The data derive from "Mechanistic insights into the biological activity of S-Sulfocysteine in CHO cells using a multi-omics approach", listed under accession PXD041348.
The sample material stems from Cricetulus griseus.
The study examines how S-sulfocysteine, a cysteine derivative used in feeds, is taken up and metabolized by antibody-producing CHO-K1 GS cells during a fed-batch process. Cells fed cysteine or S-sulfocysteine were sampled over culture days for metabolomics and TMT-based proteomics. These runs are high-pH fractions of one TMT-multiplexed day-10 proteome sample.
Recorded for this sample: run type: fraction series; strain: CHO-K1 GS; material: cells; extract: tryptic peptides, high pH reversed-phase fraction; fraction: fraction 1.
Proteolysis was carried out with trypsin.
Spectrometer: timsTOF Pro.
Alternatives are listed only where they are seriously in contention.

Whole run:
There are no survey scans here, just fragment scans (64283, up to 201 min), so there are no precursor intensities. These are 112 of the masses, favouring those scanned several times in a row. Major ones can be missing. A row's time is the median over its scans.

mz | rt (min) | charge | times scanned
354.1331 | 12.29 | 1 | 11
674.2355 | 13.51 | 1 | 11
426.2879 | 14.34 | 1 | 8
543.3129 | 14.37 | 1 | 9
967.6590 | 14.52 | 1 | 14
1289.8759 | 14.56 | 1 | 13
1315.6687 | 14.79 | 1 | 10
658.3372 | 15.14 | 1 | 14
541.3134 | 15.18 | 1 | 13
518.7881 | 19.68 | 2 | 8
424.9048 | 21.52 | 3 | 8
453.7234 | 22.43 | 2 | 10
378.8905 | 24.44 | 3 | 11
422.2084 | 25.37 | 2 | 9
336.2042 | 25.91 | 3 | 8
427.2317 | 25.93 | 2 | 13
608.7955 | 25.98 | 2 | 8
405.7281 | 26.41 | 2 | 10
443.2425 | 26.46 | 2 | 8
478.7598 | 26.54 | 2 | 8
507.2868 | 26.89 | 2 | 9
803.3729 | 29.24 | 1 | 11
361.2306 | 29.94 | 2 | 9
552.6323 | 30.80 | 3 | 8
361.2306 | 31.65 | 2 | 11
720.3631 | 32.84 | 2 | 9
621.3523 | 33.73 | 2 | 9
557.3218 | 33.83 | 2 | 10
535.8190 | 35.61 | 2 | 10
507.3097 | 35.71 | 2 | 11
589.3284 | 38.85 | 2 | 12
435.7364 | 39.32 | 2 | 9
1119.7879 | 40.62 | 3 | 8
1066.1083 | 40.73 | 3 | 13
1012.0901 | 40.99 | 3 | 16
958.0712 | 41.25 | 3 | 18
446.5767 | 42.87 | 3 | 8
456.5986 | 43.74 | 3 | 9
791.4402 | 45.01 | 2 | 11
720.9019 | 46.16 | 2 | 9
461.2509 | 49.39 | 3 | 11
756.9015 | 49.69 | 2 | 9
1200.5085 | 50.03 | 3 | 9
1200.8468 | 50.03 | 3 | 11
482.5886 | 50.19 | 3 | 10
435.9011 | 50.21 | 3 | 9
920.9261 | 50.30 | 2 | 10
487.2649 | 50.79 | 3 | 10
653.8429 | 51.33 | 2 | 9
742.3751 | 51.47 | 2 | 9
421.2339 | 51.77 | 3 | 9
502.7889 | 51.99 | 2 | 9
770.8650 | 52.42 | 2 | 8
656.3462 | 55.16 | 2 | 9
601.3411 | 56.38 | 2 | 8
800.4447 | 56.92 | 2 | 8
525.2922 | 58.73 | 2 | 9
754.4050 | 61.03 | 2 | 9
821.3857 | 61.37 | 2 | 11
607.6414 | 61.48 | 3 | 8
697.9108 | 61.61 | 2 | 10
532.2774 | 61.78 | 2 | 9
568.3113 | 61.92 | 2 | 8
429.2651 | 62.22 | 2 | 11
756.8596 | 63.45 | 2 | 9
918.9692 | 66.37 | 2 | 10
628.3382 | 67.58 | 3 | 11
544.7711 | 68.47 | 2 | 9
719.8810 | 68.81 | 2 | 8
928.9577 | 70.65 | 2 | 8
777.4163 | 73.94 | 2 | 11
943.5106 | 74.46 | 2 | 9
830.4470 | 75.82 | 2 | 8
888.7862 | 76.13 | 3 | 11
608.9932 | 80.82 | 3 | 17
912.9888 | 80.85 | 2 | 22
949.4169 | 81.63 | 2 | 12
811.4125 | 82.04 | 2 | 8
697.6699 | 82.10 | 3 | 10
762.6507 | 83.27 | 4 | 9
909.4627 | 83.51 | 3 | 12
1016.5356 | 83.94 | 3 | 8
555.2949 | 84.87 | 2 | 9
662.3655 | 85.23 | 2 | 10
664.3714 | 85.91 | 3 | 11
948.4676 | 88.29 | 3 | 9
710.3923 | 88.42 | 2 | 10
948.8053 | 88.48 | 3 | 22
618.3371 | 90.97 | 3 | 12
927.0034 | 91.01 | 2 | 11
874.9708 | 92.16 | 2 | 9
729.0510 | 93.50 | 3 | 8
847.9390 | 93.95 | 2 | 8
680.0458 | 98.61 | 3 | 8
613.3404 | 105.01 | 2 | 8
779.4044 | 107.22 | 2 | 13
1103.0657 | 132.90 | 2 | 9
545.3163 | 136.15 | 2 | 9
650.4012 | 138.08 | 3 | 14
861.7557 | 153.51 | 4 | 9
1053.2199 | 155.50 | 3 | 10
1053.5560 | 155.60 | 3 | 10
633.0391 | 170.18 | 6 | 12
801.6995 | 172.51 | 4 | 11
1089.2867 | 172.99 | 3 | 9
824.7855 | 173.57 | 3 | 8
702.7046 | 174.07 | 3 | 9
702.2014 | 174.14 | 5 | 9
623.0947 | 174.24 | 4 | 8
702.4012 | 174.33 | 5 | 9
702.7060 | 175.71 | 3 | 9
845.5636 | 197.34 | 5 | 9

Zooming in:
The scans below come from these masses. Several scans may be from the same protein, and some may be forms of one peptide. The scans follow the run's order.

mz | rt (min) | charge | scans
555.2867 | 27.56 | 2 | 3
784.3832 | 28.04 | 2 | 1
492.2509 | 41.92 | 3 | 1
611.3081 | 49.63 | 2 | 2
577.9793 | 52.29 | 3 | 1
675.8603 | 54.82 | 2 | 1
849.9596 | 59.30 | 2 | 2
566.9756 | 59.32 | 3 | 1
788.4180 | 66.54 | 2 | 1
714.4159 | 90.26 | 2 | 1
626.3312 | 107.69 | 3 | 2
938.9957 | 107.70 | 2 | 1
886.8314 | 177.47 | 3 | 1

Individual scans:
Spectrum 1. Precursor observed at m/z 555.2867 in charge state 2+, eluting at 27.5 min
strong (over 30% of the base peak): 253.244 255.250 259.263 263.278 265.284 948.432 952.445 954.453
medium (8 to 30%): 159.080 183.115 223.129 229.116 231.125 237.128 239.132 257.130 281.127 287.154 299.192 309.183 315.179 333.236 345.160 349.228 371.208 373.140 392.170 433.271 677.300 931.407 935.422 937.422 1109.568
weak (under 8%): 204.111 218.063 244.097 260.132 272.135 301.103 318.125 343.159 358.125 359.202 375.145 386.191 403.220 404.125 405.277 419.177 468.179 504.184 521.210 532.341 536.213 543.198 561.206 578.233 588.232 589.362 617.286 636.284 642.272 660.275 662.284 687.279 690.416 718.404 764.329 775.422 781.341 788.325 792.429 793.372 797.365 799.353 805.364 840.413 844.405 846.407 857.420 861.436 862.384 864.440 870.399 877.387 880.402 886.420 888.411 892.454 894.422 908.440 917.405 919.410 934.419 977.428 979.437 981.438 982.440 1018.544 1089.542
Ranked matches:
1. (tmtpro)-QVGEGC(cam)R (90%)
Source protein: Septin (Septin6, A0A9J7K1X3)
Fragment annotation:
m/z 318.125: y2-NH3
m/z 375.145: y3-NH3
m/z 392.170: y3
m/z 405.277: a1
m/z 433.271: b1
m/z 504.184: y4-NH3
m/z 521.210: y4
m/z 532.341: b2
m/z 561.206: y5-NH3
m/z 578.233: y5
m/z 589.362: b3
m/z 660.275: y6-NH3
m/z 677.300: y6
m/z 718.404: b4
m/z 775.422: b5
m/z 1109.568: p

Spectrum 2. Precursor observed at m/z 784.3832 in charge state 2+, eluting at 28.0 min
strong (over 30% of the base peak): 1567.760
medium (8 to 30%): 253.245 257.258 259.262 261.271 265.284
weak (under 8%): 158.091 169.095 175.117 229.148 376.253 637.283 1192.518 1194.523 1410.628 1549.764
Ranked matches:
1. (tmtpro)-APAGTGGDSSGGSSR (60%)
Source protein: MFS-type transporter SLC18B1 isoform X1 (Slc18b1, A0A8C2N2I3), if the peptide is right
Fragment annotation:
m/z 158.091: y1-NH3
m/z 175.117: y1
m/z 376.253: b1
m/z 637.283: y7
m/z 1192.518: y14
m/z 1567.760: p

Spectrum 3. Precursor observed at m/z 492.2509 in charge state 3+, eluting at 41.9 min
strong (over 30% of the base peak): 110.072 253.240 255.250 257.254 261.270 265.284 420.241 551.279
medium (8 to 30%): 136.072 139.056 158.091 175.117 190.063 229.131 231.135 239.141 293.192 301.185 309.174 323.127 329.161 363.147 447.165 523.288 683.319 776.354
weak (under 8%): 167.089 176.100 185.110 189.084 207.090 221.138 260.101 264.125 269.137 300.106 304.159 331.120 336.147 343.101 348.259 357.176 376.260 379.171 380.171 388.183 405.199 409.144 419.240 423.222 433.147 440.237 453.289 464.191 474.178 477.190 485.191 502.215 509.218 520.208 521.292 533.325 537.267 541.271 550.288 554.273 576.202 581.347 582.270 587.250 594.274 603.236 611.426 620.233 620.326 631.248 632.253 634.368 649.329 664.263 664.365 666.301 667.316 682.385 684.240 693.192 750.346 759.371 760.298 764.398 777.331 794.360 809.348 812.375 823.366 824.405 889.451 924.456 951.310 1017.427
Ranked matches:
1. (tmtpro)-DMLQENHQR (99%)
Source protein: V-type proton ATPase subunit H (Atp6v1h, A0A8C2QKF5)
Fragment annotation:
m/z 110.072: H immonium
m/z 158.091: y1-NH3
m/z 175.117: y1
m/z 420.241: b1
m/z 440.237: y3
m/z 523.288: a2
m/z 551.279: b2
m/z 554.273: y4
m/z 664.365: b3
m/z 666.301: y5-NH3
m/z 683.319: y5
m/z 794.360: y6-NH3
m/z 924.456: y7

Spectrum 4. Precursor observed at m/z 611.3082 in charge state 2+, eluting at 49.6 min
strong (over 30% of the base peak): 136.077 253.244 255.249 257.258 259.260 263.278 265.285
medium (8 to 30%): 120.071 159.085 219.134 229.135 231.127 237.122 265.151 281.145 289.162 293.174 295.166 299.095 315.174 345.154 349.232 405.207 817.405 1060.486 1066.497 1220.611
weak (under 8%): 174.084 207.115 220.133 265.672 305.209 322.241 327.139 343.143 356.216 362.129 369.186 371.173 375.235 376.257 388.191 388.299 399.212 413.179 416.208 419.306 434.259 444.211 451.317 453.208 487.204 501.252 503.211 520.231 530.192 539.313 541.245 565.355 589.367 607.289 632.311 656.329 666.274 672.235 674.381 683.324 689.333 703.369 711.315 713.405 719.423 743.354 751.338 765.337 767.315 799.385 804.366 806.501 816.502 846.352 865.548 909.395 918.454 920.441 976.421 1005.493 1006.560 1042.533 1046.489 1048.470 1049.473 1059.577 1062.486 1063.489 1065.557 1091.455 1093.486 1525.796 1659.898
Ranked matches:
1. (tmtpro)-AYYDTER (55%)
Source protein: Eukaryotic translation initiation factor 3 subunit F (Eif3f, A0A8C2LP68), if the peptide is right
Fragment annotation:
m/z 136.077: Y immonium
m/z 376.257: b1
m/z 405.207: y3
m/z 503.211: y4-NH3
m/z 520.231: y4
m/z 539.313: b2
m/z 666.274: y5-NH3
m/z 674.381: a3
m/z 799.385: b4-H2O
m/z 817.405: b4
m/z 846.352: y6
m/z 918.454: b5

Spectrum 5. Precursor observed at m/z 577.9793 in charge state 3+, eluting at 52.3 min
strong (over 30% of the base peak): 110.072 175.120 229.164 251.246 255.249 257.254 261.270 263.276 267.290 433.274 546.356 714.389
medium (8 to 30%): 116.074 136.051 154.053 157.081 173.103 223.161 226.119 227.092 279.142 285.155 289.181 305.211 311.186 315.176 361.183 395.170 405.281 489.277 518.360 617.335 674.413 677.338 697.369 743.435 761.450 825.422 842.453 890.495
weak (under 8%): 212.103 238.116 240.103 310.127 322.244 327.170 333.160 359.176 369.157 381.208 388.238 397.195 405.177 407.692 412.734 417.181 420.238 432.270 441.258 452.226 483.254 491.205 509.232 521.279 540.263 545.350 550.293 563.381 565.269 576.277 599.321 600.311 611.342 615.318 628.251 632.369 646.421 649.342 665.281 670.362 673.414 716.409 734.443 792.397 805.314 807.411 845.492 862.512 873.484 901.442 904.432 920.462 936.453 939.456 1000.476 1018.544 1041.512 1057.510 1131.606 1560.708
Ranked matches:
1. (tmtpro)-QLQSEQPQTAAAR (99%)
Source protein: V-type proton ATPase subunit H (Atp6v1h, A0A8C2QKF5)
Fragment annotation:
m/z 175.120: y1
m/z 388.238: y4
m/z 405.281: a1
m/z 433.274: b1
m/z 489.277: y5
m/z 518.360: a2
m/z 546.356: b2
m/z 599.321: y6-H2O
m/z 600.311: y6-NH3
m/z 617.335: y6
m/z 646.421: a3
m/z 674.413: b3
m/z 697.369: y7-NH3
m/z 714.389: y7
m/z 743.435: b4-H2O
m/z 761.450: b4
m/z 825.422: y8-NH3
m/z 842.453: y8
m/z 890.495: b5
m/z 1018.544: b6
m/z 1041.512: y10-NH3

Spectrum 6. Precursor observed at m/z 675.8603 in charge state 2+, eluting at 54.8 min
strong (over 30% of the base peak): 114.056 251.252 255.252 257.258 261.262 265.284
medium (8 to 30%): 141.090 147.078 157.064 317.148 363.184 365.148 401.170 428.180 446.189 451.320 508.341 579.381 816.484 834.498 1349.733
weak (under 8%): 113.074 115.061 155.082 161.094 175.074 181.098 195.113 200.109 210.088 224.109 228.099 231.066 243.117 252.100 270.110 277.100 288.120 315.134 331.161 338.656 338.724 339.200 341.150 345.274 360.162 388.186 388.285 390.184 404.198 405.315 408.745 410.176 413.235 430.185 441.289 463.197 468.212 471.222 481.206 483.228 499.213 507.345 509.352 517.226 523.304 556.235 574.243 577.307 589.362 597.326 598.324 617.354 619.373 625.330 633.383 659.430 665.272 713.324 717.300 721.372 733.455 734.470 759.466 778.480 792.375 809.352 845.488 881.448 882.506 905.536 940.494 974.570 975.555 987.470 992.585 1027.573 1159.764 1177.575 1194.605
Ranked matches:
1. (ac)-ASSASAGTPAGK(tmtpro) (99%)
Source protein: Zinc finger protein 830 (Znf830, A0A8C2LH16)
Fragment annotation:
m/z 114.056: b1
m/z 115.061: b1 iso1
m/z 270.110: b3-H2O
m/z 288.120: b3
m/z 317.148: internal-SASA
m/z 341.150: b4-H2O
m/z 408.745: y6-H2O(2+)
m/z 428.180: b5-H2O
m/z 446.189: b5
m/z 451.320: y1
m/z 499.213: b6-H2O
m/z 508.341: y2
m/z 517.226: b6
m/z 523.304: y9-H2O(2+)
m/z 556.235: b7-H2O
m/z 574.243: b7
m/z 579.381: y3
m/z 759.466: y5-H2O
m/z 816.484: y6-H2O
m/z 834.498: y6
m/z 905.536: y7
m/z 974.570: y8-H2O
m/z 975.555: y8-NH3
m/z 992.585: y8

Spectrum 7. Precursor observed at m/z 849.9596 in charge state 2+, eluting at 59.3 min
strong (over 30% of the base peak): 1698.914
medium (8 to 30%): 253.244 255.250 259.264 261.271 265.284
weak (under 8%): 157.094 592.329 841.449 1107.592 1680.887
Ranked matches:
1. (tmtpro)-ATDVENQDAK(tmtpro) (60%)
Source protein: Zinc finger protein 830 (Znf830, A0A8C2LH16), if the peptide is right
Fragment annotation:
m/z 592.329: b3
m/z 841.449: p-NH3(2+)
m/z 1107.592: y7
m/z 1698.914: p

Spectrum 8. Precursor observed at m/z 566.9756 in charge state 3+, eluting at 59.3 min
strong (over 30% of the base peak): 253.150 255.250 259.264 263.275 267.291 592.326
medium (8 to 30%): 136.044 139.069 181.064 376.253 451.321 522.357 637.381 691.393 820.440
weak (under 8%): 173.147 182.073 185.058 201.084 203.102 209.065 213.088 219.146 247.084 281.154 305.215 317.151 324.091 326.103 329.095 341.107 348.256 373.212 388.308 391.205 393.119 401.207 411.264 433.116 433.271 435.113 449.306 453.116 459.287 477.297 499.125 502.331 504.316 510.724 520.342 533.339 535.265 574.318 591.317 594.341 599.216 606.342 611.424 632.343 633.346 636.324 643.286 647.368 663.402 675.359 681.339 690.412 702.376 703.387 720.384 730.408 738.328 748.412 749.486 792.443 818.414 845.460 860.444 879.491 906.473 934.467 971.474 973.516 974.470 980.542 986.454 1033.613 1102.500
Ranked matches:
1. (tmtpro)-ATDVENQDAK(tmtpro) (99%)
Source protein: Zinc finger protein 830 (Znf830, A0A8C2LH16)
Fragment annotation:
m/z 305.215: tag ion
m/z 348.256: a1
m/z 376.253: b1
m/z 449.306: a2
m/z 451.321: y1
m/z 459.287: b2-H2O
m/z 477.297: b2
m/z 522.357: y2
m/z 574.318: b3-H2O
m/z 592.326: b3
m/z 637.381: y3
m/z 663.402: a4
m/z 691.393: b4
m/z 748.412: y4-NH3
m/z 792.443: a5
m/z 820.440: b5
m/z 879.491: y5
m/z 934.467: b6

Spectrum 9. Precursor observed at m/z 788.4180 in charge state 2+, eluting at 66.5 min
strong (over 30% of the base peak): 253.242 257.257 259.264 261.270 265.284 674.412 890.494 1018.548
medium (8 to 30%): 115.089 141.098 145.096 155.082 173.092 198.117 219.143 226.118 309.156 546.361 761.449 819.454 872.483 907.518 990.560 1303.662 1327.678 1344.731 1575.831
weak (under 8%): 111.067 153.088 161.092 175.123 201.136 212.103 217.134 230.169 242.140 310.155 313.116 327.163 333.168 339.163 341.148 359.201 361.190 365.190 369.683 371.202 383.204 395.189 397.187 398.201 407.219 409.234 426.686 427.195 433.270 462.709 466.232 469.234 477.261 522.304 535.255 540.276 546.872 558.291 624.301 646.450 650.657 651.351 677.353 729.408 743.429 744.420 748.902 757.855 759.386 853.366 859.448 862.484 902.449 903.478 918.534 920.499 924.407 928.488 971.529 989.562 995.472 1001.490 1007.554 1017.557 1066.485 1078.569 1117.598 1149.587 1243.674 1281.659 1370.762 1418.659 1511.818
Compared with scan 5, the neutral mass is about 156.09 Da lighter. Shared peaks include that scan's b1, b2, b3, b4, b5 and b6. Shifted by that mass: scan 5's y7 to 558.291 (y6 here).
Ranked matches:
1. (tmtpro)-QLQSEQPQTAAA (99%)
Source protein: V-type proton ATPase subunit H (Atp6v1h, A0A8C2QKF5)
Fragment annotation:
m/z 161.092: y2
m/z 433.270: b1
m/z 540.276: y6-H2O
m/z 546.361: b2
m/z 558.291: y6
m/z 674.412: b3
m/z 743.429: b4-H2O
m/z 744.420: b4-NH3
m/z 761.449: b4
m/z 872.483: b5-H2O
m/z 890.494: b5
m/z 990.560: a6
m/z 1018.548: b6
m/z 1243.674: b8
m/z 1327.678: b9-NH3
m/z 1344.731: b9
m/z 1575.831: p

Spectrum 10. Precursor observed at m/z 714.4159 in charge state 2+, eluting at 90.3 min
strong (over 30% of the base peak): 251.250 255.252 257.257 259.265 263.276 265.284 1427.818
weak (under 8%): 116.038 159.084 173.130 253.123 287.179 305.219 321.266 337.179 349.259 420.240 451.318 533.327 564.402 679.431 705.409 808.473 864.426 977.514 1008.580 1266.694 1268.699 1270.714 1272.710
Ranked matches:
1. (tmtpro)-DISEDIK(tmtpro) (55%)
2. (tmtpro)-DISEDLK(tmtpro) (35%)
Source protein: V-type proton ATPase subunit H (Atp6v1h, A0A8C2QKF5)
Fragment annotation for the leading candidate:
m/z 420.240: b1
m/z 451.318: y1
m/z 533.327: b2
m/z 564.402: y2
m/z 679.431: y3
m/z 705.409: p-H2O(2+)
m/z 808.473: y4
m/z 864.426: b5
m/z 977.514: b6
m/z 1008.580: y6
m/z 1427.818: p

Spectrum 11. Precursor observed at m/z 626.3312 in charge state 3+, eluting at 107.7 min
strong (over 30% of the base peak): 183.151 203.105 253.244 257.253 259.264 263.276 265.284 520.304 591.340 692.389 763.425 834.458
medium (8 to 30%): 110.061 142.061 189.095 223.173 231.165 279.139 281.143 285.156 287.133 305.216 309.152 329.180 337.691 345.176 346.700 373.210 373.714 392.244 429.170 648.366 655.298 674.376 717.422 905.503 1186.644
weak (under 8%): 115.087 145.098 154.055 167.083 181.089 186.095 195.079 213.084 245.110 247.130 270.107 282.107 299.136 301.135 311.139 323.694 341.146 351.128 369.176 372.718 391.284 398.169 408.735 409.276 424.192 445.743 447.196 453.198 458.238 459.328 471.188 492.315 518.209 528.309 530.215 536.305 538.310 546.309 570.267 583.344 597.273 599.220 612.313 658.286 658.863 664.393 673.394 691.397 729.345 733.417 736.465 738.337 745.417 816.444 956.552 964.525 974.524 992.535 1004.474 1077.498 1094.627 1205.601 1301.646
Ranked matches:
1. (tmtpro)-SQATAAASETEPLLPS (99%)
Source protein: Lysosomal amino acid transporter 1 homolog (Slc66a1, G3HU25)
Fragment annotation:
m/z 203.105: y2
m/z 305.216: tag ion
m/z 392.244: b1
m/z 492.315: a2
m/z 520.304: b2
m/z 591.340: b3
m/z 664.393: a4
m/z 674.376: b4-H2O
m/z 692.389: b4
m/z 745.417: b5-H2O
m/z 763.425: b5
m/z 816.444: b6-H2O
m/z 834.458: b6
m/z 905.503: b7
m/z 974.524: b8-H2O
m/z 992.535: b8
m/z 1205.601: b10-NH3

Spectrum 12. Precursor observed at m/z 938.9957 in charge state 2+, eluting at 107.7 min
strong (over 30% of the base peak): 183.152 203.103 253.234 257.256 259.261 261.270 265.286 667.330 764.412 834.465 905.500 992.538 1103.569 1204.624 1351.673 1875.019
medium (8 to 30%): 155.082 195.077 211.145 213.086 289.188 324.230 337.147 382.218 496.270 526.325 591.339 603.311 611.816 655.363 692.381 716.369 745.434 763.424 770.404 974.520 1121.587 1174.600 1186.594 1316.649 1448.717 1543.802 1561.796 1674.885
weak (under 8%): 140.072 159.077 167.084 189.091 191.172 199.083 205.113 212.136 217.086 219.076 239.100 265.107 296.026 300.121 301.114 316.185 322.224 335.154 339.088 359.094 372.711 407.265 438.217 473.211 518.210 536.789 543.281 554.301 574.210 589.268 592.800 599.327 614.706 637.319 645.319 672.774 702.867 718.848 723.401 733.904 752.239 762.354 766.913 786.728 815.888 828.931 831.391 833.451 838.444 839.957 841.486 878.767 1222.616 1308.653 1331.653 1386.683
Same neutral mass as scan 11, in a different charge state and at about the same time. Shared peaks include that scan's b3, b4, b5, b6, b7, b8 and y2.
Ranked matches:
1. (tmtpro)-SQATAAASETEPLLPS (99%)
Source protein: Lysosomal amino acid transporter 1 homolog (Slc66a1, G3HU25)
Fragment annotation:
m/z 159.077: internal-AS
m/z 203.103: y2
m/z 211.145: internal-PL
m/z 316.185: y3
m/z 324.230: internal-PLL
m/z 526.325: y5
m/z 591.339: b3
m/z 655.363: y6
m/z 692.381: b4
m/z 763.424: b5
m/z 834.465: b6
m/z 905.500: b7
m/z 974.520: b8-H2O
m/z 992.538: b8
m/z 1103.569: b9-H2O
m/z 1121.587: b9
m/z 1204.624: b10-H2O
m/z 1222.616: b10
m/z 1351.673: b11
m/z 1448.717: b12
m/z 1543.802: b13-H2O
m/z 1561.796: b13
m/z 1674.885: b14

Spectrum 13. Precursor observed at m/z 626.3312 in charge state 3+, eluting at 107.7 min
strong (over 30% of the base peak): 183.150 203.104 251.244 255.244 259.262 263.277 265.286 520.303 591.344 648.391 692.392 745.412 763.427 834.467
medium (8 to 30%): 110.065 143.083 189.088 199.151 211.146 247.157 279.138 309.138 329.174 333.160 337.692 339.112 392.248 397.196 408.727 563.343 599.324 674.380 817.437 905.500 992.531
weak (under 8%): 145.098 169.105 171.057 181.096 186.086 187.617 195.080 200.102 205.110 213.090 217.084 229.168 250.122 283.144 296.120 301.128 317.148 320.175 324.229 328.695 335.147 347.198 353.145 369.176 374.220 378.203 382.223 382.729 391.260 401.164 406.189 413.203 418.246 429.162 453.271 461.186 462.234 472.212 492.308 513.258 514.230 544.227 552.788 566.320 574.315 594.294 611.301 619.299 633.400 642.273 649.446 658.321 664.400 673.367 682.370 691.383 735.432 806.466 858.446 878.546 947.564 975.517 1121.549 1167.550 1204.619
Same precursor as scan 11 and at about the same time. Shared peaks include that scan's b2, b3, b4, b5, b6, b7, b8 and y2.
Ranked matches:
1. (tmtpro)-SQATAAASETEPLLPS (99%)
Source protein: Lysosomal amino acid transporter 1 homolog (Slc66a1, G3HU25)
Fragment annotation:
m/z 203.104: y2
m/z 324.229: internal-PLL
m/z 392.248: b1
m/z 453.271: internal-EPLL
m/z 492.308: a2
m/z 520.303: b2
m/z 563.343: a3
m/z 574.315: b3-NH3
m/z 591.344: b3
m/z 664.400: a4
m/z 674.380: b4-H2O
m/z 692.392: b4
m/z 735.432: a5
m/z 745.412: b5-H2O
m/z 763.427: b5
m/z 806.466: a6
m/z 817.437: b6-NH3
m/z 834.467: b6
m/z 905.500: b7
m/z 975.517: b8-NH3
m/z 992.531: b8
m/z 1204.619: b10-H2O

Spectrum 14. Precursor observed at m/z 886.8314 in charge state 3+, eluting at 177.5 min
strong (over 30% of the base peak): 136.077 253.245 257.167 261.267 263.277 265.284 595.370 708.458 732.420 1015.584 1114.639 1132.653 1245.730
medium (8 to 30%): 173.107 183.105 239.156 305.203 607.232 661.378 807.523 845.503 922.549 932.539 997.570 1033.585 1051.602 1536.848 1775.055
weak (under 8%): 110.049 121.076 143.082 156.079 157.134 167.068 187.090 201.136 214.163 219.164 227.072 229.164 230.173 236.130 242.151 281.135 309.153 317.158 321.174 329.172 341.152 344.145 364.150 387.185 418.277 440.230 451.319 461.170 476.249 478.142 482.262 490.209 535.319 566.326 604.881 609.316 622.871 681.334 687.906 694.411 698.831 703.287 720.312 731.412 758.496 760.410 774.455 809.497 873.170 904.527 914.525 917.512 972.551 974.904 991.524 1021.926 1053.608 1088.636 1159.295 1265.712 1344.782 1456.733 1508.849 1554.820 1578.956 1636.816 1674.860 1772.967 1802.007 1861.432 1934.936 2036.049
Ranked matches:
1. (tmtpro)-IQDALSTVLQYAEDVLSGK(tmtpro) (99%)
Source protein: Eukaryotic translation initiation factor 3 subunit F (Eif3f, A0A8C2LP68)
Fragment annotation:
m/z 136.077: Y immonium
m/z 242.151: internal-LQ
m/z 344.145: internal-EDV
m/z 364.150: internal-YAE
m/z 387.185: internal-DALS
m/z 451.319: y1
m/z 476.249: internal-LQYA
m/z 595.370: y3
m/z 661.378: b3
m/z 708.458: y4
m/z 732.420: b4
m/z 807.523: y5
m/z 845.503: b5
m/z 904.527: y6-H2O
m/z 914.525: b6-H2O
m/z 922.549: y6
m/z 932.539: b6
m/z 1015.584: b7-H2O
m/z 1033.585: b7
m/z 1051.602: y7
m/z 1114.639: b8-H2O
m/z 1132.653: b8
m/z 1245.730: b9
m/z 1508.849: y11-H2O
m/z 1536.848: b11

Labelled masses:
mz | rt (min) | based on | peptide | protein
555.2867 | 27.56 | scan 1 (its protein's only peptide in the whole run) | (tmtpro)-QVGEGC(cam)R | Septin6 (rests on one peptide)
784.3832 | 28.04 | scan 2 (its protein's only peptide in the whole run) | (tmtpro)-APAGTGGDSSGGSSR (uncertain) | Slc18b1, if the peptide is right (rests on one peptide)
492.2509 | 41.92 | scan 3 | (tmtpro)-DMLQENHQR | Atp6v1h
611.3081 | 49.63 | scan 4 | (tmtpro)-AYYDTER (uncertain) | Eif3f, if the peptide is right
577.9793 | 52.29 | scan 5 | (tmtpro)-QLQSEQPQTAAAR | Atp6v1h
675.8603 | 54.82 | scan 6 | (ac)-ASSASAGTPAGK(tmtpro) | Znf830
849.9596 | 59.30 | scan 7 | (tmtpro)-ATDVENQDAK(tmtpro) (uncertain) | Znf830, if the peptide is right
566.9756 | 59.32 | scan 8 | (tmtpro)-ATDVENQDAK(tmtpro) | Znf830
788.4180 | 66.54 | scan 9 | (tmtpro)-QLQSEQPQTAAA | Atp6v1h
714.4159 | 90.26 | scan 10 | (tmtpro)-DISEDIK(tmtpro) (I or L uncertain) | Atp6v1h
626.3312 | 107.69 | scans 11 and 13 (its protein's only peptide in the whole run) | (tmtpro)-SQATAAASETEPLLPS | Slc66a1 (rests on one peptide)
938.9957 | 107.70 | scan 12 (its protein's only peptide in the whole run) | (tmtpro)-SQATAAASETEPLLPS | Slc66a1 (rests on one peptide)
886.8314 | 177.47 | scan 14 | (tmtpro)-IQDALSTVLQYAEDVLSGK(tmtpro) | Eif3f

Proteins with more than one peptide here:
- Scans 3, 5, 9 and 10: 4 peptides of V-type proton ATPase subunit H (Atp6v1h, A0A8C2QKF5). These scans cover residues 99-107, 330-336 and 470-482 of its 483 residues.
- Scans 6 and 8: 2 peptides of Zinc finger protein 830 (Znf830, A0A8C2LH16). These scans cover residues 2-13 and 105-114 of its 369 residues. Scan 7 may belong here too.